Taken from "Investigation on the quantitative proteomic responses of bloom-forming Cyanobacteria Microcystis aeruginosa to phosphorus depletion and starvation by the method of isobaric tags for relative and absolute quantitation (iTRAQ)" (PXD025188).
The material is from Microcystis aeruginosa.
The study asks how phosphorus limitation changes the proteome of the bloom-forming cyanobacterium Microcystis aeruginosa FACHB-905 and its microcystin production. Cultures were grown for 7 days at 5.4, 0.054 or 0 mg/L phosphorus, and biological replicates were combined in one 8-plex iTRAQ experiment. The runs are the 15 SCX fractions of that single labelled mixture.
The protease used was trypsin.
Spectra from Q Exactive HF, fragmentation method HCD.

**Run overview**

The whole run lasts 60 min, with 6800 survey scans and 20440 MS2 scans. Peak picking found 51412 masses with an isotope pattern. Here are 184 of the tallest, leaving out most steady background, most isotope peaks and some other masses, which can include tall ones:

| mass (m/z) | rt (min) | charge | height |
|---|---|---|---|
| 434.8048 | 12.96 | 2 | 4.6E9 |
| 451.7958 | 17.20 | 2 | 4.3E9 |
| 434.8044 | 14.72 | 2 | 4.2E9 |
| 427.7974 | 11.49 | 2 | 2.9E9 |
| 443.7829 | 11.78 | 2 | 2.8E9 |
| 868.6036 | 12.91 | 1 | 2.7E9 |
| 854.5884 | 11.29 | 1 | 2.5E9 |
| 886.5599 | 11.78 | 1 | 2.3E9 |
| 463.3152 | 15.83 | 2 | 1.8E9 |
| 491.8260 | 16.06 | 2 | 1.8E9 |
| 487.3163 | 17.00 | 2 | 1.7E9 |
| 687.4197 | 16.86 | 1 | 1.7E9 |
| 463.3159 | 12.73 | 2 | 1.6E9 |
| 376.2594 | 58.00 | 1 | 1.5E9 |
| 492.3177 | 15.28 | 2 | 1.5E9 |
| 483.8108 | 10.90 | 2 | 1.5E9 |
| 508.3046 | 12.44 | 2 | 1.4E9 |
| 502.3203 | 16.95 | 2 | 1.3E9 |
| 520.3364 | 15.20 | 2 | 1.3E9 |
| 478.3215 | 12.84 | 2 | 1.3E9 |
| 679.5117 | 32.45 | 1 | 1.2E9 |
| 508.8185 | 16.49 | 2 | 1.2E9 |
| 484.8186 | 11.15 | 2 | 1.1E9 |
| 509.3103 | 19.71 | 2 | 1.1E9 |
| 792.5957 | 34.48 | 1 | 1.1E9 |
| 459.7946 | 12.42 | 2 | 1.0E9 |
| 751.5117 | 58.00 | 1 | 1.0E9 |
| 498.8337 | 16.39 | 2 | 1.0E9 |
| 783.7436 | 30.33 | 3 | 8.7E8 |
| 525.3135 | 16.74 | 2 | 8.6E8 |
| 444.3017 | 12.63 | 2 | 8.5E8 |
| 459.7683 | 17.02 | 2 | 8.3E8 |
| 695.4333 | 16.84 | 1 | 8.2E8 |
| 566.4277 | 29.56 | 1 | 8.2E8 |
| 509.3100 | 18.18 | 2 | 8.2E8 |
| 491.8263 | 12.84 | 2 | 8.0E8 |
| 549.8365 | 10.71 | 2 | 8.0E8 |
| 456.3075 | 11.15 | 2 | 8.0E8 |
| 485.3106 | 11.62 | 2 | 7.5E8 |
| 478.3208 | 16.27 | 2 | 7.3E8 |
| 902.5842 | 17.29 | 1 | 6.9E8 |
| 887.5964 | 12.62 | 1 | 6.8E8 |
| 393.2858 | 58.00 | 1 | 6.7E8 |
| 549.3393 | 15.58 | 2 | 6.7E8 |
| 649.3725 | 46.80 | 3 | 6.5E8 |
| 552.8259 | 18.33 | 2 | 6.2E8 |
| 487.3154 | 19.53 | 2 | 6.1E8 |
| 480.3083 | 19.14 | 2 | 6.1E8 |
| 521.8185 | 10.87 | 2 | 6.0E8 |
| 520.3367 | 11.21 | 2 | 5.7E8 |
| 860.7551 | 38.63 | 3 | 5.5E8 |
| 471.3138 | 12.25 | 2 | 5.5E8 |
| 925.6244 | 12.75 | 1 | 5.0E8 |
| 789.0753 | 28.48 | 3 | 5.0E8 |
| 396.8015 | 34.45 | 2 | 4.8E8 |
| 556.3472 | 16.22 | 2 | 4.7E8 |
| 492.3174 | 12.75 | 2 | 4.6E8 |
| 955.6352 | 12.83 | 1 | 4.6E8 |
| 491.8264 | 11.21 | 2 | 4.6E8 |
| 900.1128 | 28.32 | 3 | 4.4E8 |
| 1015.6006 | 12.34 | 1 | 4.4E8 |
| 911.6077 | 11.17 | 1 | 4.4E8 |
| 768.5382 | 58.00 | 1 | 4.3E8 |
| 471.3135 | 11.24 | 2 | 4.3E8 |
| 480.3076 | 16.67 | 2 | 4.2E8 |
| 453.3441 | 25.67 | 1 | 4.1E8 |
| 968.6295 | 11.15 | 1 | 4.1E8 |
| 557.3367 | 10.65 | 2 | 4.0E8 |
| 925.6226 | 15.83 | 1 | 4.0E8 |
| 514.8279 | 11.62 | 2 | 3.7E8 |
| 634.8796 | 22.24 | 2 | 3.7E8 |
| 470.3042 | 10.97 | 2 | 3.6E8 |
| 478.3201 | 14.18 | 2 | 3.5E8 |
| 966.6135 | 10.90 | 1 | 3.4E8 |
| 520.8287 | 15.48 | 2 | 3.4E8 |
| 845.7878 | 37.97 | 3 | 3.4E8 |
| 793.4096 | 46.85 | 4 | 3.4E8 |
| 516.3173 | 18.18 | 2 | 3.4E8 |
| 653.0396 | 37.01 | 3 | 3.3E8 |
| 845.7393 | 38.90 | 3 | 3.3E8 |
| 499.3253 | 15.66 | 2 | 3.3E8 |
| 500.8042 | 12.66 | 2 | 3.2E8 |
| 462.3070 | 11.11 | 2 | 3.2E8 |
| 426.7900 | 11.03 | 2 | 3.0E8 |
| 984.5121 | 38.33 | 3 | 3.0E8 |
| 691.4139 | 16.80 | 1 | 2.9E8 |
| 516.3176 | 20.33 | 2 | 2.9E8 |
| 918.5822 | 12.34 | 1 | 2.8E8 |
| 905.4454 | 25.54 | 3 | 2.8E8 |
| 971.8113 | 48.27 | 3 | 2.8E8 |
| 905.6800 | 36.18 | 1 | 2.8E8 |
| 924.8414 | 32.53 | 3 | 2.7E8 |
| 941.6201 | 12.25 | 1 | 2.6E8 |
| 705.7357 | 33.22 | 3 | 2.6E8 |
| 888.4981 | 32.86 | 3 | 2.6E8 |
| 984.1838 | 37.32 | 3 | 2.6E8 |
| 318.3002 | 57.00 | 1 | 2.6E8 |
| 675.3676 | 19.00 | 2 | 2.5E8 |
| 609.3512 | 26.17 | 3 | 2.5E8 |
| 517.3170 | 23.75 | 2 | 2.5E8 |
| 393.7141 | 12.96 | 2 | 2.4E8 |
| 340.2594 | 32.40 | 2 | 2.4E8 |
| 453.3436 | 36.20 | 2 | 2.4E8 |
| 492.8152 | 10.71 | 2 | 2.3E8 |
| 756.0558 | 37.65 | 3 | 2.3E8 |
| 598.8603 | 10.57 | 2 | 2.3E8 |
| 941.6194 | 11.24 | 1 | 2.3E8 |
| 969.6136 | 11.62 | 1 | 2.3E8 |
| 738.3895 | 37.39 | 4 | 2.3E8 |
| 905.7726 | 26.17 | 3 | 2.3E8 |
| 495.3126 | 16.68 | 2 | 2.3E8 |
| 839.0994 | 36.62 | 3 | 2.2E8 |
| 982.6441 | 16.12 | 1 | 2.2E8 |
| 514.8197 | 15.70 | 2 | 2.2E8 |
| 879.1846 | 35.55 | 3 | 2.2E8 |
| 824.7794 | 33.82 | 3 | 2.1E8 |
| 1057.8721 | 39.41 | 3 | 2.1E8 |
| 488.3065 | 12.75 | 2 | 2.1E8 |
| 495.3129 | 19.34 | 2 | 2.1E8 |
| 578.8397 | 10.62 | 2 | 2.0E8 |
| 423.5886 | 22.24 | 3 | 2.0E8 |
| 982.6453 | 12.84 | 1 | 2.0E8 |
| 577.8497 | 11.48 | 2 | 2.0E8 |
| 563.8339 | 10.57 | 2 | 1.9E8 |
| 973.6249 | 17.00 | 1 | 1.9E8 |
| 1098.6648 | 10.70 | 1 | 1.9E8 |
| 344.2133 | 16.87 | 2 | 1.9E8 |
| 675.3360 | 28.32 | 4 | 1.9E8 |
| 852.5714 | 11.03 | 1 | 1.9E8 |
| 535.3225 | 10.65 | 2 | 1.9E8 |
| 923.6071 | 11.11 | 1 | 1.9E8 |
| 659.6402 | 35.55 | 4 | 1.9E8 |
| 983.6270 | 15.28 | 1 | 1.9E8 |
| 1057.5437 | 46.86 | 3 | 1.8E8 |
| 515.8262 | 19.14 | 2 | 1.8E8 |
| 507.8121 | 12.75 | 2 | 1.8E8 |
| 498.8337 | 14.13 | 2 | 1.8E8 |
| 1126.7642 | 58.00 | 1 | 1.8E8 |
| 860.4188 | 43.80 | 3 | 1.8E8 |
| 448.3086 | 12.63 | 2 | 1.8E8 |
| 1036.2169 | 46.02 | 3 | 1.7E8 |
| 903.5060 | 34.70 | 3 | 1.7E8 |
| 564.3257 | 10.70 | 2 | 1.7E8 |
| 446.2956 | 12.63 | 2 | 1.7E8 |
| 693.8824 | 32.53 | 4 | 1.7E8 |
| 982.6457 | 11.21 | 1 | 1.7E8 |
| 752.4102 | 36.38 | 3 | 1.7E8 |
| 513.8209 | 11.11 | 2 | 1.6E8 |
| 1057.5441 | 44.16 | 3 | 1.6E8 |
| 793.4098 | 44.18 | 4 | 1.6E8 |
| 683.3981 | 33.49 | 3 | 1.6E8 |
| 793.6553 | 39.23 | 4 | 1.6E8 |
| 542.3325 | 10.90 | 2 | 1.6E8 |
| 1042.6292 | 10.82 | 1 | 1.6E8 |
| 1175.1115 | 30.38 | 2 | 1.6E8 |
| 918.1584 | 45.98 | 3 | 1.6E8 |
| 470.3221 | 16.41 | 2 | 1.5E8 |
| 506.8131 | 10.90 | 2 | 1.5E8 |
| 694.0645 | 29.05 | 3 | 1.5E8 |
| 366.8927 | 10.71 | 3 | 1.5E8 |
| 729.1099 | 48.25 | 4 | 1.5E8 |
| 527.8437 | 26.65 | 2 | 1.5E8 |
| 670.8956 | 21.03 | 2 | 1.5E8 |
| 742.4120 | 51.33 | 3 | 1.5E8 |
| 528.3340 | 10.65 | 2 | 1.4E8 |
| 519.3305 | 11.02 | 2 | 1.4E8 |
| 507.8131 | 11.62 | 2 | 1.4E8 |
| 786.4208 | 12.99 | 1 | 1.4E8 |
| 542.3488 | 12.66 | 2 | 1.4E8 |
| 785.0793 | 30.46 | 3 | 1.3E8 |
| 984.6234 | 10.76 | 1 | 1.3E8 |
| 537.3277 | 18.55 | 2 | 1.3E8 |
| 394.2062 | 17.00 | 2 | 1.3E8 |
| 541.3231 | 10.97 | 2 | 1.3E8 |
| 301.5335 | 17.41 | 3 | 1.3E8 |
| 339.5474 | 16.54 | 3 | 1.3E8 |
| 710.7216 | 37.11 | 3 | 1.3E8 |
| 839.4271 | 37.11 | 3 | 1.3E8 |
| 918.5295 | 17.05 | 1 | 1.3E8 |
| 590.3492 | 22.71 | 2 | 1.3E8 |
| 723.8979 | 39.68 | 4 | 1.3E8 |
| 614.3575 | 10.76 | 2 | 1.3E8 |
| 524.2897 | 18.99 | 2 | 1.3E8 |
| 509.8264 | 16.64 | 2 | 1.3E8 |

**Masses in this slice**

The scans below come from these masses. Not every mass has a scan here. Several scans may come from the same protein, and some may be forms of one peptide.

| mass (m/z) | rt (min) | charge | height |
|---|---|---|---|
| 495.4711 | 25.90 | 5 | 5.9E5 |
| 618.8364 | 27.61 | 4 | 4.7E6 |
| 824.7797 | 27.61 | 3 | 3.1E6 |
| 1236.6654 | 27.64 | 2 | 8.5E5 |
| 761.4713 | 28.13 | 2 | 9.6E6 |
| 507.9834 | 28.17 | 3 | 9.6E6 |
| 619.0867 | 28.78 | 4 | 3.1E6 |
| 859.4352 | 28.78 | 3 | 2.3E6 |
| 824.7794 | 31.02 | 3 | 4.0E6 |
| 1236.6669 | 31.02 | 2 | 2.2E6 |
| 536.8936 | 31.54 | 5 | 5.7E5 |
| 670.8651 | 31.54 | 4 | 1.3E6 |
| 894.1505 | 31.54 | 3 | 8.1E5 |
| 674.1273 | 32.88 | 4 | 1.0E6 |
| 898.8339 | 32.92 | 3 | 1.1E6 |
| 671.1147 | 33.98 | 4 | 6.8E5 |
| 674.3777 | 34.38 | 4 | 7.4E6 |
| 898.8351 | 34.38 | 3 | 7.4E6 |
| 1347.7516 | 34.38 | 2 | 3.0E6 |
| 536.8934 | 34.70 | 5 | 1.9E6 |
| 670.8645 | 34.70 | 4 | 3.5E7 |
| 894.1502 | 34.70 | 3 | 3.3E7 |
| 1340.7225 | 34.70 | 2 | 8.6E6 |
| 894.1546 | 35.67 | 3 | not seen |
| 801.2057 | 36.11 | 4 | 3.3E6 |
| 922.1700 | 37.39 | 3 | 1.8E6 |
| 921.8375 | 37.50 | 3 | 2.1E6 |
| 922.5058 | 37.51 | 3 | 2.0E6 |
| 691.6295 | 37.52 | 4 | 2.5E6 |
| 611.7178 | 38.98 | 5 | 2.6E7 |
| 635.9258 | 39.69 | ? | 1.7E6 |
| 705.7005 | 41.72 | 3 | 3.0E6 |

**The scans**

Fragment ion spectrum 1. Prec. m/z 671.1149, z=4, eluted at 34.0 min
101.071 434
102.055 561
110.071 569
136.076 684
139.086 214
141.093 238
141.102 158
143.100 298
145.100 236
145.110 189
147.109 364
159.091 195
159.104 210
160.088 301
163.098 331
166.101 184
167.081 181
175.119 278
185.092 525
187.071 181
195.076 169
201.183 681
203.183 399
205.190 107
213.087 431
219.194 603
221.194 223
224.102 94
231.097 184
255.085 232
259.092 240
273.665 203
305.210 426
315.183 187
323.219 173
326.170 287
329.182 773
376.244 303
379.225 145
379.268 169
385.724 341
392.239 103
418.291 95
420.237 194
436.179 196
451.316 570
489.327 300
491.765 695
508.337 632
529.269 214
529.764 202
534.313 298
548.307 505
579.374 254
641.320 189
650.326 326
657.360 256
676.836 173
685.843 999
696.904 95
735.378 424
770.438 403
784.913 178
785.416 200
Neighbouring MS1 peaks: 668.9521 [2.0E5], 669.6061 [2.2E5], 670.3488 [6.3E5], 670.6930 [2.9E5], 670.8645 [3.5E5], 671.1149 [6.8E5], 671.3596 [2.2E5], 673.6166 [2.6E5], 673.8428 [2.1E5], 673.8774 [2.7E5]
Matches:
  [iTRAQ8plex]-DLTGGGDHLEAVVISGEFAGK[iTRAQ8plex] as its M+1 isotope | highly likely, 90%
Protein: BolA-like protein (MAE_46690, B0JUP3)
Peak assignments:
102.055 → E immonium
110.071 → H immonium
305.210 → intact tag
329.182 → internal LTGG
392.239 → a1
420.237 → b1
451.316 → y1
508.337 → y2
579.374 → y3
641.320 → b10-H2O^2
650.326 → b10^2
676.836 → b11-H2O^2
685.843 → b11^2
735.378 → b12^2
784.913 → b13^2
785.416 → b13^2 isotope

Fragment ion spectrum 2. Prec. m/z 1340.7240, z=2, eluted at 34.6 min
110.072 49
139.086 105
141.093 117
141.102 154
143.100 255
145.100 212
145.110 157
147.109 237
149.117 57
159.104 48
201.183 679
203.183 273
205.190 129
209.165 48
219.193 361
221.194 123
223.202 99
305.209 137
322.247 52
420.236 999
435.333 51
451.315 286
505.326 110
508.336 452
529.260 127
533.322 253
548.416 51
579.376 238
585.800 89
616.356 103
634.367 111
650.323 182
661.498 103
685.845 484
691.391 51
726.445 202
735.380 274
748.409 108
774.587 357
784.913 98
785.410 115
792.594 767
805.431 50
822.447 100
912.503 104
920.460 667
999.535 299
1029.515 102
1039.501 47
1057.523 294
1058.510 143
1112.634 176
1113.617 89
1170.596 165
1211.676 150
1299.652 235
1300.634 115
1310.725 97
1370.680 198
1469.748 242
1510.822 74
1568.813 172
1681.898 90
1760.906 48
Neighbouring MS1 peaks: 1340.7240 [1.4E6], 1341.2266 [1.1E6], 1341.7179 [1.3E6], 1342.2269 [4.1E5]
Matches:
  [iTRAQ8plex]-DLTGGGDHLEAVVISGEFAGK[iTRAQ8plex] | almost certain, 99%
Protein: BolA-like protein (MAE_46690, B0JUP3)
Peak assignments:
110.072 → H immonium
305.209 → intact tag
420.236 → b1
451.315 → y1
505.326 → a2
508.336 → y2
533.322 → b2
579.376 → y3
616.356 → b3-H2O
634.367 → b3
650.323 → b10^2
685.845 → b11^2
691.391 → b4
726.445 → y4
735.380 → b12^2
748.409 → b5
784.913 → b13^2
785.410 → b13^2 isotope
805.431 → b6
912.503 → y6
920.460 → b7
999.535 → y7
1029.515 → a8
1039.501 → b8-H2O
1057.523 → b8
1112.634 → y8
1170.596 → b9
1211.676 → y9
1299.652 → b10
1370.680 → b11
1469.748 → b12
1510.822 → y12
1568.813 → b13
1681.898 → b14

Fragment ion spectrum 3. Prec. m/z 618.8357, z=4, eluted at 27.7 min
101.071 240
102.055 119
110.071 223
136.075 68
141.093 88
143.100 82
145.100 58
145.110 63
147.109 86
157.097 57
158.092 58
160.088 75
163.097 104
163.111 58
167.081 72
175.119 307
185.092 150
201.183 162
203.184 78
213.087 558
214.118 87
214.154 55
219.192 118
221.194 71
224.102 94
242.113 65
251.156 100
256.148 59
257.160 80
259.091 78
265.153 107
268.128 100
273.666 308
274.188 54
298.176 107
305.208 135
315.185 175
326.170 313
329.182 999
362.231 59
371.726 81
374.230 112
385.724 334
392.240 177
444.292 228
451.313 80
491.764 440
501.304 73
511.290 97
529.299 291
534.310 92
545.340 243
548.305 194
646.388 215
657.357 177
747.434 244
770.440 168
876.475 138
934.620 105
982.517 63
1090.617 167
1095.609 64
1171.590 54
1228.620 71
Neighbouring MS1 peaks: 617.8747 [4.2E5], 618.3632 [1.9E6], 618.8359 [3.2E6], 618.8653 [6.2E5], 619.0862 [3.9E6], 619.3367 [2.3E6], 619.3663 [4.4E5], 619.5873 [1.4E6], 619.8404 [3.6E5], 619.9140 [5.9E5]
Matches:
  [iTRAQ8plex]-SHQLPDIIGTTEETTTGIVR | almost certain, 99%
Protein: Adenosylhomocysteinase (ahcY, B0JWW0)
Peak assignments:
101.071 → Q immonium
102.055 → E immonium
110.071 → H immonium
158.092 → y1-NH3
175.119 → y1
185.092 → internal PD-CO
213.087 → internal PD
256.148 → b2-H2O^2
257.160 → y2-NH3
259.091 → internal EE
265.153 → b2^2
274.188 → y2
305.208 → intact tag
315.185 → y6-NH3^2
326.170 → internal LPD
329.182 → b3^2
385.724 → b4^2
392.240 → b1
444.292 → y4
491.764 → b6^2
501.304 → a2
511.290 → b2-H2O
529.299 → b2
545.340 → y5
548.305 → b7^2
646.388 → y6
657.357 → b3
747.434 → y7
770.440 → b4
876.475 → y8
982.517 → b6
1095.609 → b7

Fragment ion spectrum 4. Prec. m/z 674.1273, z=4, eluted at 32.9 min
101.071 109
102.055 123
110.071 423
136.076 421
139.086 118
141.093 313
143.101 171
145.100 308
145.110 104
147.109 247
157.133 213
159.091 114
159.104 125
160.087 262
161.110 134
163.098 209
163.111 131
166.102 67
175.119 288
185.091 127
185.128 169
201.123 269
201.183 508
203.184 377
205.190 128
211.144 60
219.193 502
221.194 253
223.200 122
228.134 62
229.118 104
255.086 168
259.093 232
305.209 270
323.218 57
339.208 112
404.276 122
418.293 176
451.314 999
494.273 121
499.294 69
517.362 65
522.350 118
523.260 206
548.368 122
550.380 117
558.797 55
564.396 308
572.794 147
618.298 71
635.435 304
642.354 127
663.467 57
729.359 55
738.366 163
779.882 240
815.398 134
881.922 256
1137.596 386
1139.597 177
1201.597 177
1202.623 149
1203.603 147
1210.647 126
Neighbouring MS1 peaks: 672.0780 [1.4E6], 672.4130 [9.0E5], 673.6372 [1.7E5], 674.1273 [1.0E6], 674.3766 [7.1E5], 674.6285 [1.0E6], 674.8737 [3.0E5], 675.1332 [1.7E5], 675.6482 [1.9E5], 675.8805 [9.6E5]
Matches:
  [iTRAQ8plex]-LVAC[Carbamidomethyl]C[Carbamidomethyl]HVTTETANLAIALK[iTRAQ8plex] | highly likely, 90%
Protein: Adenosylhomocysteinase (ahcY, B0JWW0)
Peak assignments:
102.055 → E immonium
110.071 → H immonium
305.209 → intact tag
418.293 → b1
451.314 → y1
517.362 → b2
523.260 → b6^2
564.396 → y2
572.794 → b7^2
635.435 → y3
729.359 → b10-H2O^2
738.366 → b10^2
779.882 → b11-H2O^2
815.398 → b12-H2O^2

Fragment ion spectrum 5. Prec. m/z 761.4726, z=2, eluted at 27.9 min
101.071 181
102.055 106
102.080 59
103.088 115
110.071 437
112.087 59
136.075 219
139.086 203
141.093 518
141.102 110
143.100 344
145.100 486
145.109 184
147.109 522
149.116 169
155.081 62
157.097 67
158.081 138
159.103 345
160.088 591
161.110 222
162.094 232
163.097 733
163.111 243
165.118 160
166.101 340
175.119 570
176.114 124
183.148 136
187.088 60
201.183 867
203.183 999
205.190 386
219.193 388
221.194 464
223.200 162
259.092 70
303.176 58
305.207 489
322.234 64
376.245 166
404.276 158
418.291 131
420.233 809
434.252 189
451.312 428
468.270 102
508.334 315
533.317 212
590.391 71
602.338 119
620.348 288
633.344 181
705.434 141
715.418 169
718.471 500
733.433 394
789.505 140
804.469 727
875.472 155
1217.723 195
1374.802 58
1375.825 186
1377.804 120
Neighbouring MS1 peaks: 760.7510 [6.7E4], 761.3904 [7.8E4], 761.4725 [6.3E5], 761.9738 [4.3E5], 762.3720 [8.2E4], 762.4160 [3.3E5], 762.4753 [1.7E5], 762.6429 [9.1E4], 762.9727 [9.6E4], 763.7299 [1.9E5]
Matches:
  [iTRAQ8plex]-DISLAPIGK[iTRAQ8plex] | almost certain, 99%
Protein: Adenosylhomocysteinase (ahcY, B0JWW0)
Peak assignments:
305.207 → intact tag
420.233 → b1
451.312 → y1
508.334 → y2
533.317 → b2
602.338 → b3-H2O
620.348 → b3
705.434 → a4
715.418 → b4-H2O
718.471 → y4
733.433 → b4
789.505 → y5
804.469 → b5

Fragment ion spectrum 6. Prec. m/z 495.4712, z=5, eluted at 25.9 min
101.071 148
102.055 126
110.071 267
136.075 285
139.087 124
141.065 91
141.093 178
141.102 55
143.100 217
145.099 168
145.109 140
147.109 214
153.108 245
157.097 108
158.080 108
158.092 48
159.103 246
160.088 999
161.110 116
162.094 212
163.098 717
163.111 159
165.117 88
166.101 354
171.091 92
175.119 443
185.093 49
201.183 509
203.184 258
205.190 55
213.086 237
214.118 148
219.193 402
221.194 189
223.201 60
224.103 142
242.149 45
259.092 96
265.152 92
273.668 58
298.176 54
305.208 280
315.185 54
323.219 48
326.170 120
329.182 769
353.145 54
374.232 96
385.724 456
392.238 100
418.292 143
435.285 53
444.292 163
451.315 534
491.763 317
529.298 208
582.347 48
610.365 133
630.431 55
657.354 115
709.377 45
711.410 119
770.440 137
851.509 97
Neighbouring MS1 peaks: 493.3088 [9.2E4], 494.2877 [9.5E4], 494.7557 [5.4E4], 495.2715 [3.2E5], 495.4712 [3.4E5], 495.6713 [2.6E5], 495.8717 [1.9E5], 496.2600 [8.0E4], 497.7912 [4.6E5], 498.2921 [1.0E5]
Matches:
  [iTRAQ8plex]-SHQLPDIIGTTEETTTGIVR as its M+1 isotope | more likely than not, 80%
Protein: Adenosylhomocysteinase (ahcY, B0JWW0), if the peptide is right
Peak assignments:
101.071 → Q immonium
102.055 → E immonium
110.071 → H immonium
158.092 → y1-NH3
175.119 → y1
265.152 → b2^2
305.208 → intact tag
315.185 → y6-NH3^2
326.170 → internal LPD
329.182 → b3^2
385.724 → b4^2
392.238 → b1
444.292 → y4
491.763 → b6^2
529.298 → b2
657.354 → b3
770.440 → b4

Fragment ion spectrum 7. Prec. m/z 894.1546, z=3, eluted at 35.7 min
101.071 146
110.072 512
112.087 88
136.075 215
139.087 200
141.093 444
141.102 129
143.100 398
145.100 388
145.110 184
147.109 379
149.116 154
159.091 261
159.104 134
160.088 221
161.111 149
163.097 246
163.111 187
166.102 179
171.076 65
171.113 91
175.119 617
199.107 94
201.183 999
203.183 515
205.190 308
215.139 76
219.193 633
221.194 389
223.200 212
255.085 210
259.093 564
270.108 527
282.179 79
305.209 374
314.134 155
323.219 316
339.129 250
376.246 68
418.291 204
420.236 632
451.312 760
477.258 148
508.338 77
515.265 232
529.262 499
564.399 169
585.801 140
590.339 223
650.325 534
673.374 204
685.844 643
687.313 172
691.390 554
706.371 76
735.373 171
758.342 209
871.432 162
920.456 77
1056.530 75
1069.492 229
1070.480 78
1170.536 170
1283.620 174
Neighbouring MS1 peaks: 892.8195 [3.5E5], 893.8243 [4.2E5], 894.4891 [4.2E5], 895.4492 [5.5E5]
Same neutral mass as scan 2, in a different charge state. The peaks in common include scan 2's b1, b4, b7, b10^2, b11^2, b12^2, y1 and y2.
Matches:
  [iTRAQ8plex]-DLTGGGDHLEAVVISGEFAGK[iTRAQ8plex] | almost certain, 98%
Protein: BolA-like protein (MAE_46690, B0JUP3)
Peak assignments:
110.072 → H immonium
305.209 → intact tag
420.236 → b1
451.312 → y1
508.338 → y2
529.262 → b8^2
585.801 → b9^2
650.325 → b10^2
673.374 → b4-H2O
685.844 → b11^2
691.390 → b4
735.373 → b12^2
920.456 → b7

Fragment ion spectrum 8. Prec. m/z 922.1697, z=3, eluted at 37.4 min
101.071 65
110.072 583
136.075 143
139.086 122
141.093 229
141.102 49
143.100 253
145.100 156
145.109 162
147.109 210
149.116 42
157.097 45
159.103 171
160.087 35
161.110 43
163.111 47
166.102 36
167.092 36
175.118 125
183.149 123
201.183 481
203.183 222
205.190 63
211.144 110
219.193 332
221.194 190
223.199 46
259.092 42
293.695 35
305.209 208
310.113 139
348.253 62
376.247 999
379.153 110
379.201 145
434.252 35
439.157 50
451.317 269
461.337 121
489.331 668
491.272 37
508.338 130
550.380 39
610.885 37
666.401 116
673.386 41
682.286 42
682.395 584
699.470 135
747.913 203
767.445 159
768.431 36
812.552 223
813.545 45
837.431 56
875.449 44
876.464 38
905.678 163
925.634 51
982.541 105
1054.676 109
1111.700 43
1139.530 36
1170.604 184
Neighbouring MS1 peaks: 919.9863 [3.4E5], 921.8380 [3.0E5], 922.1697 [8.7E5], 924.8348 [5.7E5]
Matches:
  [iTRAQ8plex]-AIPLLLEGHDMVGMSQTGTGK[iTRAQ8plex] as its M+1 isotope | almost certain, 99%
Protein: RNA helicase (MAE_28960, B0JJS6)
Peak assignments:
101.071 → Q immonium
110.072 → H immonium
157.097 → internal VG
183.149 → internal IP-CO
211.144 → internal IP
305.209 → intact tag
310.113 → internal GHD
348.253 → a1
376.247 → b1
439.157 → internal EGHD
451.317 → y1
461.337 → a2
489.331 → b2
508.338 → y2
666.401 → y4
673.386 → b10-H2O^2
682.395 → b10^2
699.470 → b4
747.913 → b11^2
767.445 → y5
812.552 → b5
925.634 → b6
982.541 → y7
1054.676 → b7
1111.700 → b8
1170.604 → y9

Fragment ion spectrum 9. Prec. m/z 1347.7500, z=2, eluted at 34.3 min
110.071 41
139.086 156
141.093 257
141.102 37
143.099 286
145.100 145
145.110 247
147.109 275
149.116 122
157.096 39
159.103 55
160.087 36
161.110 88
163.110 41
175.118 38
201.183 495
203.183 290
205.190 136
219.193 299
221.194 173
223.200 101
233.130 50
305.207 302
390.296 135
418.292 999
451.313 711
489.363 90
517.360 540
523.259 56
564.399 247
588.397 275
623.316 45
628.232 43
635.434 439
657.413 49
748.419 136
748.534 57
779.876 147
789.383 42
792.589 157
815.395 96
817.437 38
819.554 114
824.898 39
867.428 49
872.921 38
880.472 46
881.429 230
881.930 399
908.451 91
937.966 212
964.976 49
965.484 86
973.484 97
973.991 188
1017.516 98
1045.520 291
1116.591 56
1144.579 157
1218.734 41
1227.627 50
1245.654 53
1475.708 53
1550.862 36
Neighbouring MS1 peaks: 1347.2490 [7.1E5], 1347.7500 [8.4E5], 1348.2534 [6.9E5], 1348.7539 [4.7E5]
Matches:
  [iTRAQ8plex]-LVAC[Carbamidomethyl]C[Carbamidomethyl]HVTTETANLAIALK[iTRAQ8plex] as its M+1 isotope | almost certain, 99%
Protein: Adenosylhomocysteinase (ahcY, B0JWW0)
Peak assignments:
110.071 → H immonium
390.296 → a1
418.292 → b1
451.313 → y1
489.363 → a2
517.360 → b2
564.399 → y2
588.397 → b3
635.434 → y3
748.419 → b4
779.876 → b11-H2O^2
815.395 → b12-H2O^2
819.554 → y5
872.921 → b13-NH3^2
881.429 → b13^2
881.930 → b13^2 isotope
908.451 → b5
937.966 → b14^2
964.976 → b15-NH3^2
965.484 → b15-NH3^2 isotope
973.484 → b15^2
973.991 → b15^2 isotope
1017.516 → a6
1045.520 → b6
1116.591 → a7
1144.579 → b7
1227.627 → b8-H2O
1475.708 → b10

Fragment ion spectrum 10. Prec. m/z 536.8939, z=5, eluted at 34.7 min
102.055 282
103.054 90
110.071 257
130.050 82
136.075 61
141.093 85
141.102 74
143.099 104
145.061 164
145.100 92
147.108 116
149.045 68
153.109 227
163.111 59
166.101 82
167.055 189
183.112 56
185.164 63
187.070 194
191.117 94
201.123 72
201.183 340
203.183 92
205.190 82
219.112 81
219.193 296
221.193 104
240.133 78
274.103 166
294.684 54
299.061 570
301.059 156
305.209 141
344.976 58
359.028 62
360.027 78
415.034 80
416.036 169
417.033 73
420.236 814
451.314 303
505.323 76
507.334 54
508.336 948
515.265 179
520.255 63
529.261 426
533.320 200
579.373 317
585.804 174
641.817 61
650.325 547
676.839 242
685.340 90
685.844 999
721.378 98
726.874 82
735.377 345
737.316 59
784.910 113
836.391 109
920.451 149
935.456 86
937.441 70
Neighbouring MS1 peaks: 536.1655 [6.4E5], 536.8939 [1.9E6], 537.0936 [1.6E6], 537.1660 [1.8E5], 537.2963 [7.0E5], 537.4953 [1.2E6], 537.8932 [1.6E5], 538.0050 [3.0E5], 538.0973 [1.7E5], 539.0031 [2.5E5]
The same neutral mass as scan 2, at another charge and at about the same time. Shared peaks include that scan's b7, b10^2, b11^2, b12^2, b13^2, y1, y2 and y3.
Matches:
  [iTRAQ8plex]-DLTGGGDHLEAVVISGEFAGK[iTRAQ8plex] | almost certain, 99%
Protein: BolA-like protein (MAE_46690, B0JUP3)
Peak assignments:
102.055 → E immonium
110.071 → H immonium
145.061 → internal SG
183.112 → internal IS-H2O
187.070 → internal GE
191.117 → internal FA-CO
201.123 → internal IS
219.112 → internal FA
274.103 → internal SGE
305.209 → intact tag
420.236 → b1
451.314 → y1
505.323 → a2
508.336 → y2
520.255 → b8-H2O^2
529.261 → b8^2
533.320 → b2
579.373 → y3
585.804 → b9^2
650.325 → b10^2
676.839 → b11-H2O^2
685.844 → b11^2
735.377 → b12^2
784.910 → b13^2
920.451 → b7

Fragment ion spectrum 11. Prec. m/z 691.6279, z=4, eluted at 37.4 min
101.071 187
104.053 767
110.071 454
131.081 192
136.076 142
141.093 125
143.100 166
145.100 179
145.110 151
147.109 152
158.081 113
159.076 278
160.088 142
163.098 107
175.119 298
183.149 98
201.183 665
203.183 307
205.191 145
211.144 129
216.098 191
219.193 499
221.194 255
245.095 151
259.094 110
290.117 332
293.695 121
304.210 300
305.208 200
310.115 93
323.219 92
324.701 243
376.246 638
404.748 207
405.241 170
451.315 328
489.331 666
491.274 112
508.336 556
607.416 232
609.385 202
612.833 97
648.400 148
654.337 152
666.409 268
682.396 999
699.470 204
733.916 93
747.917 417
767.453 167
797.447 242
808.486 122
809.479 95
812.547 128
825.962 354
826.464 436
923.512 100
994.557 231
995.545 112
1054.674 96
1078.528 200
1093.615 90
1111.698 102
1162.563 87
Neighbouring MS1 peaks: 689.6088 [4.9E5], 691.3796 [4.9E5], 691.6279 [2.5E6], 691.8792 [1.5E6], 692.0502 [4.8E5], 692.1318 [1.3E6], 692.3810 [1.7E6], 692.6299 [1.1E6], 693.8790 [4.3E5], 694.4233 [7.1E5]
Matches:
  [iTRAQ8plex]-AIPLLLEGHDMVGMSQTGTGK[iTRAQ8plex] | almost certain, 99%
Protein: RNA helicase (MAE_28960, B0JJS6)
Peak assignments:
101.071 → Q immonium
104.053 → M immonium
110.071 → H immonium
131.081 → internal TG-CO
159.076 → internal TG
183.149 → internal IP-CO
211.144 → internal IP
216.098 → internal SQ
310.115 → internal GHD
324.701 → y4-H2O^2
376.246 → b1
451.315 → y1
489.331 → b2
508.336 → y2
609.385 → y3
648.400 → y4-H2O
666.409 → y4
682.396 → b10^2
699.470 → b4
747.917 → b11^2
767.453 → y5
797.447 → b12^2
812.547 → b5
825.962 → b13^2
826.464 → b13^2 isotope
1054.674 → b7
1111.698 → b8

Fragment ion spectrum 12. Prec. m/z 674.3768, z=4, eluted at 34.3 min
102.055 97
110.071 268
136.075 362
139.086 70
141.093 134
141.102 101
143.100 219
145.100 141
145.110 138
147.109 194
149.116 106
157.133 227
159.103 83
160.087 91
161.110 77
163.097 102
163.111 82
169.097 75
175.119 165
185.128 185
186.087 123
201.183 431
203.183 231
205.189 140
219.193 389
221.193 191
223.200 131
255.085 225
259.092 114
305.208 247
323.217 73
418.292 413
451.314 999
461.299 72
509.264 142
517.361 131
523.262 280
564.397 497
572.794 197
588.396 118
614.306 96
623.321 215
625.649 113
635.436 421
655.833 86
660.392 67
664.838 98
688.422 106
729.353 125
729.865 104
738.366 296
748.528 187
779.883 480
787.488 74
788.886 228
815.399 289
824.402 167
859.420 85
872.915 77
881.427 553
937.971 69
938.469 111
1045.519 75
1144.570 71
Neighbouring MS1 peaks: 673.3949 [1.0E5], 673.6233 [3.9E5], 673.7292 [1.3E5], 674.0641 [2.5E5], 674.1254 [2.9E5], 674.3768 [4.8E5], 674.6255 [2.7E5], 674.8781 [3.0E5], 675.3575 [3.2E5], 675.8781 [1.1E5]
Matches:
  [iTRAQ8plex]-LVAC[Carbamidomethyl]C[Carbamidomethyl]HVTTETANLAIALK[iTRAQ8plex] as its M+1 isotope | almost certain, 99%
Protein: Adenosylhomocysteinase (ahcY, B0JWW0)
Peak assignments:
102.055 → E immonium
110.071 → H immonium
157.133 → internal LA-CO
185.128 → internal LA
186.087 → internal AN
305.208 → intact tag
418.292 → b1
451.314 → y1
517.361 → b2
523.262 → b6^2
564.397 → y2
572.794 → b7^2
588.396 → b3
614.306 → b8-H2O^2
623.321 → b8^2
635.436 → y3
664.838 → b9-H2O^2
729.353 → b10-H2O^2
738.366 → b10^2
748.528 → y4
779.883 → b11-H2O^2
788.886 → b11^2
815.399 → b12-H2O^2
824.402 → b12^2
872.915 → b13-NH3^2
881.427 → b13^2
937.971 → b14^2
938.469 → b14^2 isotope
1045.519 → b6
1144.570 → b7

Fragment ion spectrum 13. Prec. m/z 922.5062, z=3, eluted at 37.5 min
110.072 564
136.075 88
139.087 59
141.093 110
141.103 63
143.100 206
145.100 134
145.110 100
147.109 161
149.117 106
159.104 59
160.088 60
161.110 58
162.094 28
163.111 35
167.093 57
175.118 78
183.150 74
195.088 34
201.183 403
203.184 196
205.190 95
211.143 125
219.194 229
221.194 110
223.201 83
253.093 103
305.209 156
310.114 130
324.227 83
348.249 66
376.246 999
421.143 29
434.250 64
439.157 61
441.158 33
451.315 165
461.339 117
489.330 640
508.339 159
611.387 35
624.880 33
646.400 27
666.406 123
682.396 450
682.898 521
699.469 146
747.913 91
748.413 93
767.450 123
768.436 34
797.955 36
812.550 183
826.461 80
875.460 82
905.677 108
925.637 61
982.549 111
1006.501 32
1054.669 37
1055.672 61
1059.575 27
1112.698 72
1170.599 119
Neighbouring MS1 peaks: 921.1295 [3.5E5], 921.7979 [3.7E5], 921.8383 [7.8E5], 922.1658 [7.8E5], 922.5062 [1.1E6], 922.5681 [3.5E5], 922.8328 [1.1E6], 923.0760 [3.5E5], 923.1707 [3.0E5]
Matches:
  [iTRAQ8plex]-AIPLLLEGHDMVGMSQTGTGK[iTRAQ8plex] as its M+2 isotope | almost certain, 99%
Protein: RNA helicase (MAE_28960, B0JJS6)
Peak assignments:
110.072 → H immonium
167.093 → internal GH-CO
183.150 → internal IP-CO
195.088 → internal GH
211.143 → internal IP
253.093 → internal HD
305.209 → intact tag
310.114 → internal GHD
324.227 → internal IPL
348.249 → a1
376.246 → b1
439.157 → internal EGHD
451.315 → y1
461.339 → a2
489.330 → b2
508.339 → y2
624.880 → b9^2
666.406 → y4
682.396 → b10^2
682.898 → b10^2 isotope
699.469 → b4
747.913 → b11^2
748.413 → b11^2 isotope
767.450 → y5
812.550 → b5
925.637 → b6
982.549 → y7
1054.669 → b7
1055.672 → b7 isotope
1170.599 → y9

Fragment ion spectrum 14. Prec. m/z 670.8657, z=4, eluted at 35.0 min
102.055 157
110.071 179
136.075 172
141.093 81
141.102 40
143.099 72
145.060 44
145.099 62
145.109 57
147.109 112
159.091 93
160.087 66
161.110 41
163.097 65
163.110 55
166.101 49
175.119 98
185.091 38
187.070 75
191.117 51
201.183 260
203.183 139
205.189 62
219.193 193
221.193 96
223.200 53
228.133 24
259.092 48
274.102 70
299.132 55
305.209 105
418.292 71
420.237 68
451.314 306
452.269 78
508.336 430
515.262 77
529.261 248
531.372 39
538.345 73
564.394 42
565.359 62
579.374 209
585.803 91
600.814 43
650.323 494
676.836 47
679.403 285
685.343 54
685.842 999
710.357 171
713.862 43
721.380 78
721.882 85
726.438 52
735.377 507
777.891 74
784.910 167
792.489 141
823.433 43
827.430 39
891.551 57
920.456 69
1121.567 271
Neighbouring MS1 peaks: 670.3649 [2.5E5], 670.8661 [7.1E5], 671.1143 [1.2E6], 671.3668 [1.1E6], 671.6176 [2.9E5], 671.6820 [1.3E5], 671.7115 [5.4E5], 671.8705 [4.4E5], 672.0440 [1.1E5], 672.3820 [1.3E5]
Same neutral mass as scan 2, in a different charge state and at about the same time. Recurring here: that scan's b10^2, b11^2, b12^2, b13^2, y1, y2, y3 and y4.
Matches:
  [iTRAQ8plex]-DLTGGGDHLEAVVISGEFAGK[iTRAQ8plex] | almost certain, 99%
Protein: BolA-like protein (MAE_46690, B0JUP3)
Peak assignments:
102.055 → E immonium
110.071 → H immonium
145.060 → internal SG
187.070 → internal GE
274.102 → internal SGE
305.209 → intact tag
420.237 → b1
451.314 → y1
508.336 → y2
529.261 → b8^2
579.374 → y3
585.803 → b9^2
650.323 → b10^2
676.836 → b11-H2O^2
685.842 → b11^2
726.438 → y4
735.377 → b12^2
784.910 → b13^2
920.456 → b7

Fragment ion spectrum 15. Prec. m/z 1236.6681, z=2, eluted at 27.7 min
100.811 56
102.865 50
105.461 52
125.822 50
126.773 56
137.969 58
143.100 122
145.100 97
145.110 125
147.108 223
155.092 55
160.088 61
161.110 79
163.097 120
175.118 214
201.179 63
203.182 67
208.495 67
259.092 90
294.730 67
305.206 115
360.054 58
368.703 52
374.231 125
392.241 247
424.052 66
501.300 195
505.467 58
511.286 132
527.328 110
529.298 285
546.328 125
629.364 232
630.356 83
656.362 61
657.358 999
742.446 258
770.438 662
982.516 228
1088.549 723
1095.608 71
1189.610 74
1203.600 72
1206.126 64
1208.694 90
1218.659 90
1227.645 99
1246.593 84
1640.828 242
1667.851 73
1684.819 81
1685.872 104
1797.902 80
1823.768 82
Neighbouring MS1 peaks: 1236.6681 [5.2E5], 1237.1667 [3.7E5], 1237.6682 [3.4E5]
The same neutral mass as scan 3, in a different charge state and at about the same time. Shared peaks include scan 3's b1, b2, b3, b4, b6, b7 and y1.
Matches:
  [iTRAQ8plex]-SHQLPDIIGTTEETTTGIVR | highly likely, 90%
Protein: Adenosylhomocysteinase (ahcY, B0JWW0)
Peak assignments:
175.118 → y1
259.092 → internal EE
392.241 → b1
501.300 → a2
511.286 → b2-H2O
527.328 → y5-H2O
529.298 → b2
629.364 → a3
657.358 → b3
742.446 → a4
770.438 → b4
982.516 → b6
1088.549 → y10-H2O
1095.608 → b7
1189.610 → y11-H2O
1208.694 → b8
1227.645 → p-H2O^2
1685.872 → y16-NH3

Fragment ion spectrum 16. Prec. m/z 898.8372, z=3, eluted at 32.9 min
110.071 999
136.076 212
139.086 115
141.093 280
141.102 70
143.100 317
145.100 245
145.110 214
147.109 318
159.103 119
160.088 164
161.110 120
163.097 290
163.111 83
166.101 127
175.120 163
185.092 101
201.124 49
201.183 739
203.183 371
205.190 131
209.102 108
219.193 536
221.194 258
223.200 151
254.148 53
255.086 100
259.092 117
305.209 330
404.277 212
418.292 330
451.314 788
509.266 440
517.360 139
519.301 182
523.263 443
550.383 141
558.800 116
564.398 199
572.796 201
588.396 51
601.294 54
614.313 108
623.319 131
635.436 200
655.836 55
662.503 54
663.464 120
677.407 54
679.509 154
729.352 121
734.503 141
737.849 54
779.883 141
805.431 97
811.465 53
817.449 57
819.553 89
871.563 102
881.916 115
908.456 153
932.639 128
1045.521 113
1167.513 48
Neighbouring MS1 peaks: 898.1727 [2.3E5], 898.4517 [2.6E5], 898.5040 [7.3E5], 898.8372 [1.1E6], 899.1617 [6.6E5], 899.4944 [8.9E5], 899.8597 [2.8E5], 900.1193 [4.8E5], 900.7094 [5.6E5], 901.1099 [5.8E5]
Matches:
  [iTRAQ8plex]-LVAC[Carbamidomethyl]C[Carbamidomethyl]HVTTETANLAIALK[iTRAQ8plex] as its M+1 isotope | more likely than not, 70%
  [iTRAQ8plex]-LVAC[Carbamidomethyl]C[Carbamidomethyl]HVTTETAN[Deamidated]LAIALK[iTRAQ8plex] | less likely, 30%
Deamidation and a 13C precursor both add about 1 Da.
Protein: Adenosylhomocysteinase (ahcY, B0JWW0)
Peak assignments (best match):
110.071 → H immonium
305.209 → intact tag
418.292 → b1
451.314 → y1
517.360 → b2
523.263 → b6^2
564.398 → y2
572.796 → b7^2
588.396 → b3
614.313 → b8-H2O^2
623.319 → b8^2
635.436 → y3
729.352 → b10-H2O^2
779.883 → b11-H2O^2
819.553 → y5
908.456 → b5
932.639 → y6
1045.521 → b6

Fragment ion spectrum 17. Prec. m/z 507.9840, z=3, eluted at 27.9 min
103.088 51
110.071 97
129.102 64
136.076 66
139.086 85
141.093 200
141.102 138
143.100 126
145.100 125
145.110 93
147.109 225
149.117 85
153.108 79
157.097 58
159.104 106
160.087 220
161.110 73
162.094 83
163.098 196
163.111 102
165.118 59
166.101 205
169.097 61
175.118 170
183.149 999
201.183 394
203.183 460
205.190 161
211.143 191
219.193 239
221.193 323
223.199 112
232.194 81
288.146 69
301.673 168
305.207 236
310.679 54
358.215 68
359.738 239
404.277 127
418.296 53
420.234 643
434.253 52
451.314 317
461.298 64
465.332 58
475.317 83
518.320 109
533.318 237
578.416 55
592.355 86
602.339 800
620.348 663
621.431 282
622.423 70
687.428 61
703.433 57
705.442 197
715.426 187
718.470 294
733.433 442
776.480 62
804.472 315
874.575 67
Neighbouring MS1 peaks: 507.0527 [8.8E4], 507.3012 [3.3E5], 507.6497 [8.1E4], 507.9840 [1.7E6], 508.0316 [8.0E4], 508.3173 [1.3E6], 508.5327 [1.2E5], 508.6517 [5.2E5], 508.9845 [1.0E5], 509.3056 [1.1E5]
Same neutral mass as scan 5, at another charge and at about the same time. Recurring here: that scan's b1, b2, b3, b4, b5, y1 and y4.
Matches:
  [iTRAQ8plex]-DISLAPIGK[iTRAQ8plex] | almost certain, 99%
Protein: Adenosylhomocysteinase (ahcY, B0JWW0)
Peak assignments:
305.207 → intact tag
359.738 → y4^2
420.234 → b1
451.314 → y1
533.318 → b2
592.355 → a3
602.339 → b3-H2O
620.348 → b3
705.442 → a4
715.426 → b4-H2O
718.470 → y4
733.433 → b4
804.472 → b5

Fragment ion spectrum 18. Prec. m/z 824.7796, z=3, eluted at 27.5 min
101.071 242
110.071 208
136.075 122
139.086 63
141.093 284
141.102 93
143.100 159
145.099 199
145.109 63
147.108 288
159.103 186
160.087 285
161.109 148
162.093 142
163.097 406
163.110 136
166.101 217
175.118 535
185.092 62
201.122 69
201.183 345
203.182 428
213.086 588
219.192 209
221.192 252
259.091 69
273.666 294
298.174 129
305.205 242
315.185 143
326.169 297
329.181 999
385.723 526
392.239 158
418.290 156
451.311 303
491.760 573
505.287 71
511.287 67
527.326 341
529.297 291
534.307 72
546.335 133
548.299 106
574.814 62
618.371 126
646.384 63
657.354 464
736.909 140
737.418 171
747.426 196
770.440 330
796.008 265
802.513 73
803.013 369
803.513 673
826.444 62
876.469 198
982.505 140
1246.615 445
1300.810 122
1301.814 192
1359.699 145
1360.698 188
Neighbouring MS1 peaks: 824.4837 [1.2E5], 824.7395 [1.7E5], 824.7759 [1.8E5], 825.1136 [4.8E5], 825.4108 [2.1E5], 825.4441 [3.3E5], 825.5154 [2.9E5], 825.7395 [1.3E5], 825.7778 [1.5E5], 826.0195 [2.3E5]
Same neutral mass as scan 3, in a different charge state and at about the same time. The peaks in common include that scan's b4^2, b6, b6^2, b7^2, y1, y6, y7 and y8.
Matches:
  [iTRAQ8plex]-SHQLPDIIGTTEETTTGIVR | almost certain, 99%
Protein: Adenosylhomocysteinase (ahcY, B0JWW0)
Peak assignments:
101.071 → Q immonium
110.071 → H immonium
175.118 → y1
185.092 → internal PD-CO
213.086 → internal PD
259.091 → internal EE
326.169 → internal LPD
329.181 → b3^2
385.723 → b4^2
392.239 → b1
491.760 → b6^2
511.287 → b2-H2O
527.326 → y5-H2O
529.297 → b2
548.299 → b7^2
646.384 → y6
657.354 → b3
747.426 → y7
770.440 → b4
876.469 → y8
982.505 → b6
1246.615 → y12-H2O
1359.699 → y13-H2O
1360.698 → y13-H2O isotope

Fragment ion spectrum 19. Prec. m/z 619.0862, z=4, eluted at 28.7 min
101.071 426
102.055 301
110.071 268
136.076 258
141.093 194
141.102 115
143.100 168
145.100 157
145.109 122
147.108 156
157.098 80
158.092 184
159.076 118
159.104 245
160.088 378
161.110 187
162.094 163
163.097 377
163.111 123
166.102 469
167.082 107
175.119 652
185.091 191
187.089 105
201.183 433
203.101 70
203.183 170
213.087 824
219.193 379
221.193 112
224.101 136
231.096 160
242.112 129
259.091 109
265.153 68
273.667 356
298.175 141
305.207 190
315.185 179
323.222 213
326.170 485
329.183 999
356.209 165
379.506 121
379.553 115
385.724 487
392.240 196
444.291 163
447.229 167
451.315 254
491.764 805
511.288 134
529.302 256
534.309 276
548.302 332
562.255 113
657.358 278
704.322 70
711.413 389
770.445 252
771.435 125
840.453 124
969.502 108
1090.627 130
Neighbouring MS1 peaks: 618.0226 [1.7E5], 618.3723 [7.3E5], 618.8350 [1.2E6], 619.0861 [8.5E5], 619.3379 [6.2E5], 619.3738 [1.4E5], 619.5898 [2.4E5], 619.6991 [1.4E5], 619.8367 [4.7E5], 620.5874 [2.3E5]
Matches:
  [iTRAQ8plex]-SHQLPDIIGTTEETTTGIVR as its M+1 isotope | highly likely, 90%
Protein: Adenosylhomocysteinase (ahcY, B0JWW0)
Peak assignments:
101.071 → Q immonium
102.055 → E immonium
110.071 → H immonium
158.092 → y1-NH3
175.119 → y1
265.153 → b2^2
315.185 → y6-NH3^2
326.170 → internal LPD
329.183 → b3^2
385.724 → b4^2
392.240 → b1
444.291 → y4
491.764 → b6^2
511.288 → b2-H2O
529.302 → b2
548.302 → b7^2
657.358 → b3
770.445 → b4

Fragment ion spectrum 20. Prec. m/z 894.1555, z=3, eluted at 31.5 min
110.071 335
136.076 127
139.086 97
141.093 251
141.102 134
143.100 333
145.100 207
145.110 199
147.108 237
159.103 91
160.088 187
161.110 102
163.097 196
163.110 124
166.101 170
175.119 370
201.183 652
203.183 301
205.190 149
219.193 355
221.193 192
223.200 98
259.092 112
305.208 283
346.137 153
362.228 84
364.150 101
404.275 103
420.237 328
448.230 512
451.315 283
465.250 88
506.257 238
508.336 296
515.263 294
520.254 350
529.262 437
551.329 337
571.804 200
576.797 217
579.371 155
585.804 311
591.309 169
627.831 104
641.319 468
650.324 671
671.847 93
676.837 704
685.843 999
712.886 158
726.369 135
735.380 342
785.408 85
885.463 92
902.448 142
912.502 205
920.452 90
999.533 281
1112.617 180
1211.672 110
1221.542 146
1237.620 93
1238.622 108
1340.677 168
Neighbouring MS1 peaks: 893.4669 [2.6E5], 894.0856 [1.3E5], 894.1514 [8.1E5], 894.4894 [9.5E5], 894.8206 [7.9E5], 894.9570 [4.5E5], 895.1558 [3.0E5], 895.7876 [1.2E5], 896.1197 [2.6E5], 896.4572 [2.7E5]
Same precursor as scan 7, but 4 min earlier. Recurring here: scan 7's b7, b8^2, b9^2, b10^2, b11^2, b12^2, y1 and y2.
Matches:
  [iTRAQ8plex]-DLTGGGDHLEAVVISGEFAGK[iTRAQ8plex] | almost certain, 99%
Protein: BolA-like protein (MAE_46690, B0JUP3)
Peak assignments:
110.071 → H immonium
305.208 → intact tag
420.237 → b1
451.315 → y1
508.336 → y2
520.254 → b8-H2O^2
529.262 → b8^2
576.797 → b9-H2O^2
579.371 → y3
585.804 → b9^2
641.319 → b10-H2O^2
650.324 → b10^2
676.837 → b11-H2O^2
685.843 → b11^2
726.369 → b12-H2O^2
735.380 → b12^2
902.448 → b7-H2O
912.502 → y6
920.452 → b7
999.533 → y7
1112.617 → y8
1211.672 → y9

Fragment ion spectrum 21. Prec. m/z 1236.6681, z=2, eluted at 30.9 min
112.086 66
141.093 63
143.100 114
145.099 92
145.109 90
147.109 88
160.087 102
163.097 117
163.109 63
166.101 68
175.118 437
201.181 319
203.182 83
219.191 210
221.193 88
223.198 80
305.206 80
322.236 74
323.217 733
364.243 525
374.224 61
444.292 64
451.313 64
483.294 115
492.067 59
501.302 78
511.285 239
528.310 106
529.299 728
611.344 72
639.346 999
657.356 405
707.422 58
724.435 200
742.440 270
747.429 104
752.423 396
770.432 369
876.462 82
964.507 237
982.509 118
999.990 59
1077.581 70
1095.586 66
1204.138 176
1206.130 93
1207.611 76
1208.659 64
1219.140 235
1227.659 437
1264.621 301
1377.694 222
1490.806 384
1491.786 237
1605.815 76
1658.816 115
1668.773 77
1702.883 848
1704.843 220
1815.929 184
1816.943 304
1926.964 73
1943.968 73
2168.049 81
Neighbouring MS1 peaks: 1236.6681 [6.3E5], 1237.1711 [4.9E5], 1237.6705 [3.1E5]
Same precursor as scan 15, but 3 min later. The peaks in common include scan 15's b2, b3, b4, b6, b7 and y1.
Matches:
  [iTRAQ8plex]-SHQLPDIIGTTEETTTGIVR | almost certain, 99%
Protein: Adenosylhomocysteinase (ahcY, B0JWW0)
Peak assignments:
112.086 → R-NH3 immonium
175.118 → y1
364.243 → a1
444.292 → y4
501.302 → a2
511.285 → b2-H2O
528.310 → y5-NH3
529.299 → b2
639.346 → b3-H2O
657.356 → b3
742.440 → a4
747.429 → y7
752.423 → b4-H2O
770.432 → b4
876.462 → y8
964.507 → b15^2
982.509 → b6
1077.581 → b7-H2O
1095.586 → b7
1207.611 → y11
1227.659 → p-H2O^2
1264.621 → y12
1377.694 → y13
1490.806 → y14
1605.815 → y15
1702.883 → y16
1815.929 → y17
1816.943 → y17 isotope
1926.964 → y18-NH3

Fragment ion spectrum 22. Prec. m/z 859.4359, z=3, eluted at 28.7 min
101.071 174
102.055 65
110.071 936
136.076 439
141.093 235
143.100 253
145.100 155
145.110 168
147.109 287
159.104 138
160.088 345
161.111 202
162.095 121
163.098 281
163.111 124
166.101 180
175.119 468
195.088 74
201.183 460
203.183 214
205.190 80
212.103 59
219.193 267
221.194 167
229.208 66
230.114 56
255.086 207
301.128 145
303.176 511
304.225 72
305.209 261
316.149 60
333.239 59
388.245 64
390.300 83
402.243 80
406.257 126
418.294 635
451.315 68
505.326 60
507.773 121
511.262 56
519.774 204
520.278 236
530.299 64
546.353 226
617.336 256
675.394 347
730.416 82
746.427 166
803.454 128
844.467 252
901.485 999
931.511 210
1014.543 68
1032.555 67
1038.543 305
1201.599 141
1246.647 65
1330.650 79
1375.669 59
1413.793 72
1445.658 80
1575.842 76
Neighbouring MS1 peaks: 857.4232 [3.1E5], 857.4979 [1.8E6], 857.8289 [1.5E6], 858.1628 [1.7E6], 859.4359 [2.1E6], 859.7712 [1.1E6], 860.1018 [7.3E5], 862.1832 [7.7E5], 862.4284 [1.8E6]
Matches:
  [iTRAQ8plex]-LQEAGQTVDEYHGNLSQVQR | almost certain, 99%
Protein: RNA helicase (MAE_28960, B0JJS6)
Peak assignments:
101.071 → Q immonium
102.055 → E immonium
110.071 → H immonium
136.076 → Y immonium
175.119 → y1
195.088 → internal HG
212.103 → internal QT-H2O
230.114 → internal QT
301.128 → internal YH
303.176 → y2
305.209 → intact tag
316.149 → internal TVD
390.300 → a1
402.243 → y3
418.294 → b1
511.262 → y9-NH3^2
519.774 → y9^2
520.278 → y9^2 isotope
530.299 → y4
546.353 → b2
617.336 → y5
675.394 → b3
730.416 → y6
746.427 → b4
803.454 → b5
844.467 → y7
901.485 → y8
931.511 → b6
1014.543 → b7-H2O
1032.555 → b7
1038.543 → y9
1201.599 → y10
1246.647 → b9
1330.650 → y11
1445.658 → y12

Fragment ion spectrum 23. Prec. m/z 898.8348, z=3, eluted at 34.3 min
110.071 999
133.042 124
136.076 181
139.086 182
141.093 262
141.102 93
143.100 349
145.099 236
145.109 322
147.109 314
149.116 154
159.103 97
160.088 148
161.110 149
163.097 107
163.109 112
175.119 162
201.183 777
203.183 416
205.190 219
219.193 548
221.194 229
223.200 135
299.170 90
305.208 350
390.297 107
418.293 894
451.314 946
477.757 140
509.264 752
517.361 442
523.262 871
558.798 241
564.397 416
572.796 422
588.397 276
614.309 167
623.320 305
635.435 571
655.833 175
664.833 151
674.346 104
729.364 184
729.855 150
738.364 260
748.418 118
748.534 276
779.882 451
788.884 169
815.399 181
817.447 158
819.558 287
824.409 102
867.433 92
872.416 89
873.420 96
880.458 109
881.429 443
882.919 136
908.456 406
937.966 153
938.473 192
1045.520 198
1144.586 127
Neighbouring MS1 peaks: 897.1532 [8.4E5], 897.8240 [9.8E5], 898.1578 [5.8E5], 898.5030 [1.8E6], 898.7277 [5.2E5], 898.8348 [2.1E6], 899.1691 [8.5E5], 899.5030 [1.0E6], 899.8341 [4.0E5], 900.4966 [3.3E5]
Matches:
  [iTRAQ8plex]-LVAC[Carbamidomethyl]C[Carbamidomethyl]HVTTETANLAIALK[iTRAQ8plex] as its M+1 isotope | almost certain, 99%
Protein: Adenosylhomocysteinase (ahcY, B0JWW0)
Peak assignments:
110.071 → H immonium
133.042 → C(cam) immonium
299.170 → internal ANL
305.208 → intact tag
390.297 → a1
418.293 → b1
451.314 → y1
517.361 → b2
523.262 → b6^2
564.397 → y2
572.796 → b7^2
588.397 → b3
614.309 → b8-H2O^2
623.320 → b8^2
635.435 → y3
664.833 → b9-H2O^2
729.364 → b10-H2O^2
738.364 → b10^2
748.418 → b4
779.882 → b11-H2O^2
788.884 → b11^2
815.399 → b12-H2O^2
819.558 → y5
824.409 → b12^2
872.416 → b13-H2O^2
880.458 → a5
881.429 → b13^2
908.456 → b5
937.966 → b14^2
938.473 → b14^2 isotope
1045.520 → b6
1144.586 → b7

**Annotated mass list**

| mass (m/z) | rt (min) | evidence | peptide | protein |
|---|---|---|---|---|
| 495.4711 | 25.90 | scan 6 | [iTRAQ8plex]-SHQLPDIIGTTEETTTGIVR as its M+1 isotope (uncertain) | ahcY, if the peptide is right |
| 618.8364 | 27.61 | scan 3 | [iTRAQ8plex]-SHQLPDIIGTTEETTTGIVR | ahcY |
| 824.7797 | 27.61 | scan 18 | [iTRAQ8plex]-SHQLPDIIGTTEETTTGIVR | ahcY |
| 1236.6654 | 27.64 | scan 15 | [iTRAQ8plex]-SHQLPDIIGTTEETTTGIVR | ahcY |
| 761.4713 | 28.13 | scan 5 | [iTRAQ8plex]-DISLAPIGK[iTRAQ8plex] | ahcY |
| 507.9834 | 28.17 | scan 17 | [iTRAQ8plex]-DISLAPIGK[iTRAQ8plex] | ahcY |
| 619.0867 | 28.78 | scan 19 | [iTRAQ8plex]-SHQLPDIIGTTEETTTGIVR as its M+1 isotope | ahcY |
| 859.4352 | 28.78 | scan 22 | [iTRAQ8plex]-LQEAGQTVDEYHGNLSQVQR | RNA helicase (B0JJS6) |
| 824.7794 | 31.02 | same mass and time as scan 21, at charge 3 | [iTRAQ8plex]-SHQLPDIIGTTEETTTGIVR | ahcY |
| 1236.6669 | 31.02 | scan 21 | [iTRAQ8plex]-SHQLPDIIGTTEETTTGIVR | ahcY |
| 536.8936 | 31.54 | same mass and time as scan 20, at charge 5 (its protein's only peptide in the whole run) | [iTRAQ8plex]-DLTGGGDHLEAVVISGEFAGK[iTRAQ8plex] | BolA-like protein (B0JUP3) (rests on one peptide) |
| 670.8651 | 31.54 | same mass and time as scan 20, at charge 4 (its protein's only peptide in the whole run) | [iTRAQ8plex]-DLTGGGDHLEAVVISGEFAGK[iTRAQ8plex] | BolA-like protein (B0JUP3) (rests on one peptide) |
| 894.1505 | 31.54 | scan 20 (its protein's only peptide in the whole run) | [iTRAQ8plex]-DLTGGGDHLEAVVISGEFAGK[iTRAQ8plex] | BolA-like protein (B0JUP3) (rests on one peptide) |
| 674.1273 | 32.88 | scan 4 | [iTRAQ8plex]-LVAC[Carbamidomethyl]C[Carbamidomethyl]HVTTETANLAIALK[iTRAQ8plex] | ahcY |
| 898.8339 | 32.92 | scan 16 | [iTRAQ8plex]-LVAC[Carbamidomethyl]C[Carbamidomethyl]HVTTETANLAIALK[iTRAQ8plex] as its M+1 isotope (uncertain) | ahcY |
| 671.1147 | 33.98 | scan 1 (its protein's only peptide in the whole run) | [iTRAQ8plex]-DLTGGGDHLEAVVISGEFAGK[iTRAQ8plex] as its M+1 isotope | BolA-like protein (B0JUP3) (rests on one peptide) |
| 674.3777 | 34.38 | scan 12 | [iTRAQ8plex]-LVAC[Carbamidomethyl]C[Carbamidomethyl]HVTTETANLAIALK[iTRAQ8plex] as its M+1 isotope | ahcY |
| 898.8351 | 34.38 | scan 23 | [iTRAQ8plex]-LVAC[Carbamidomethyl]C[Carbamidomethyl]HVTTETANLAIALK[iTRAQ8plex] as its M+1 isotope | ahcY |
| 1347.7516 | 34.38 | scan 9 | [iTRAQ8plex]-LVAC[Carbamidomethyl]C[Carbamidomethyl]HVTTETANLAIALK[iTRAQ8plex] as its M+1 isotope | ahcY |
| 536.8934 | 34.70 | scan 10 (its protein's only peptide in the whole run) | [iTRAQ8plex]-DLTGGGDHLEAVVISGEFAGK[iTRAQ8plex] | BolA-like protein (B0JUP3) (rests on one peptide) |
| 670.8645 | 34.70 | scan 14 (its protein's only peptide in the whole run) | [iTRAQ8plex]-DLTGGGDHLEAVVISGEFAGK[iTRAQ8plex] | BolA-like protein (B0JUP3) (rests on one peptide) |
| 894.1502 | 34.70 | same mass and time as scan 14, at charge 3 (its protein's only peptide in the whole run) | [iTRAQ8plex]-DLTGGGDHLEAVVISGEFAGK[iTRAQ8plex] | BolA-like protein (B0JUP3) (rests on one peptide) |
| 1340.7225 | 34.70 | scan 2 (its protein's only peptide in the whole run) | [iTRAQ8plex]-DLTGGGDHLEAVVISGEFAGK[iTRAQ8plex] | BolA-like protein (B0JUP3) (rests on one peptide) |
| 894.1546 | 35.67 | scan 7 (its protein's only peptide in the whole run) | [iTRAQ8plex]-DLTGGGDHLEAVVISGEFAGK[iTRAQ8plex] | BolA-like protein (B0JUP3) (rests on one peptide) |
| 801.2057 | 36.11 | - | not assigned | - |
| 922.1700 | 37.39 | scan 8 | [iTRAQ8plex]-AIPLLLEGHDMVGMSQTGTGK[iTRAQ8plex] as its M+1 isotope | RNA helicase (B0JJS6) |
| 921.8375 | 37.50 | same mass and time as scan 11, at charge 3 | [iTRAQ8plex]-AIPLLLEGHDMVGMSQTGTGK[iTRAQ8plex] | RNA helicase (B0JJS6) |
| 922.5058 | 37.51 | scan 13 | [iTRAQ8plex]-AIPLLLEGHDMVGMSQTGTGK[iTRAQ8plex] as its M+2 isotope | RNA helicase (B0JJS6) |
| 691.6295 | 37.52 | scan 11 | [iTRAQ8plex]-AIPLLLEGHDMVGMSQTGTGK[iTRAQ8plex] | RNA helicase (B0JJS6) |
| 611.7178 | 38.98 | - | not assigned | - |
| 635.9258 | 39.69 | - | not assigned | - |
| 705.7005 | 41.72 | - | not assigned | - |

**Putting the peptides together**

- Scans 3, 4, 5, 9, 12, 15, 16, 17, 18, 19, 21 and 23: 3 peptides of Adenosylhomocysteinase (ahcY, B0JWW0). These scans cover residues 14-22, 53-71 and 145-164 of its 425 residues. Scan 6 may belong here too.
- Scans 8, 11, 13 and 22: 2 peptides of RNA helicase (MAE_28960, B0JJS6). These scans cover residues 33-53 and 262-281 of its 479 residues.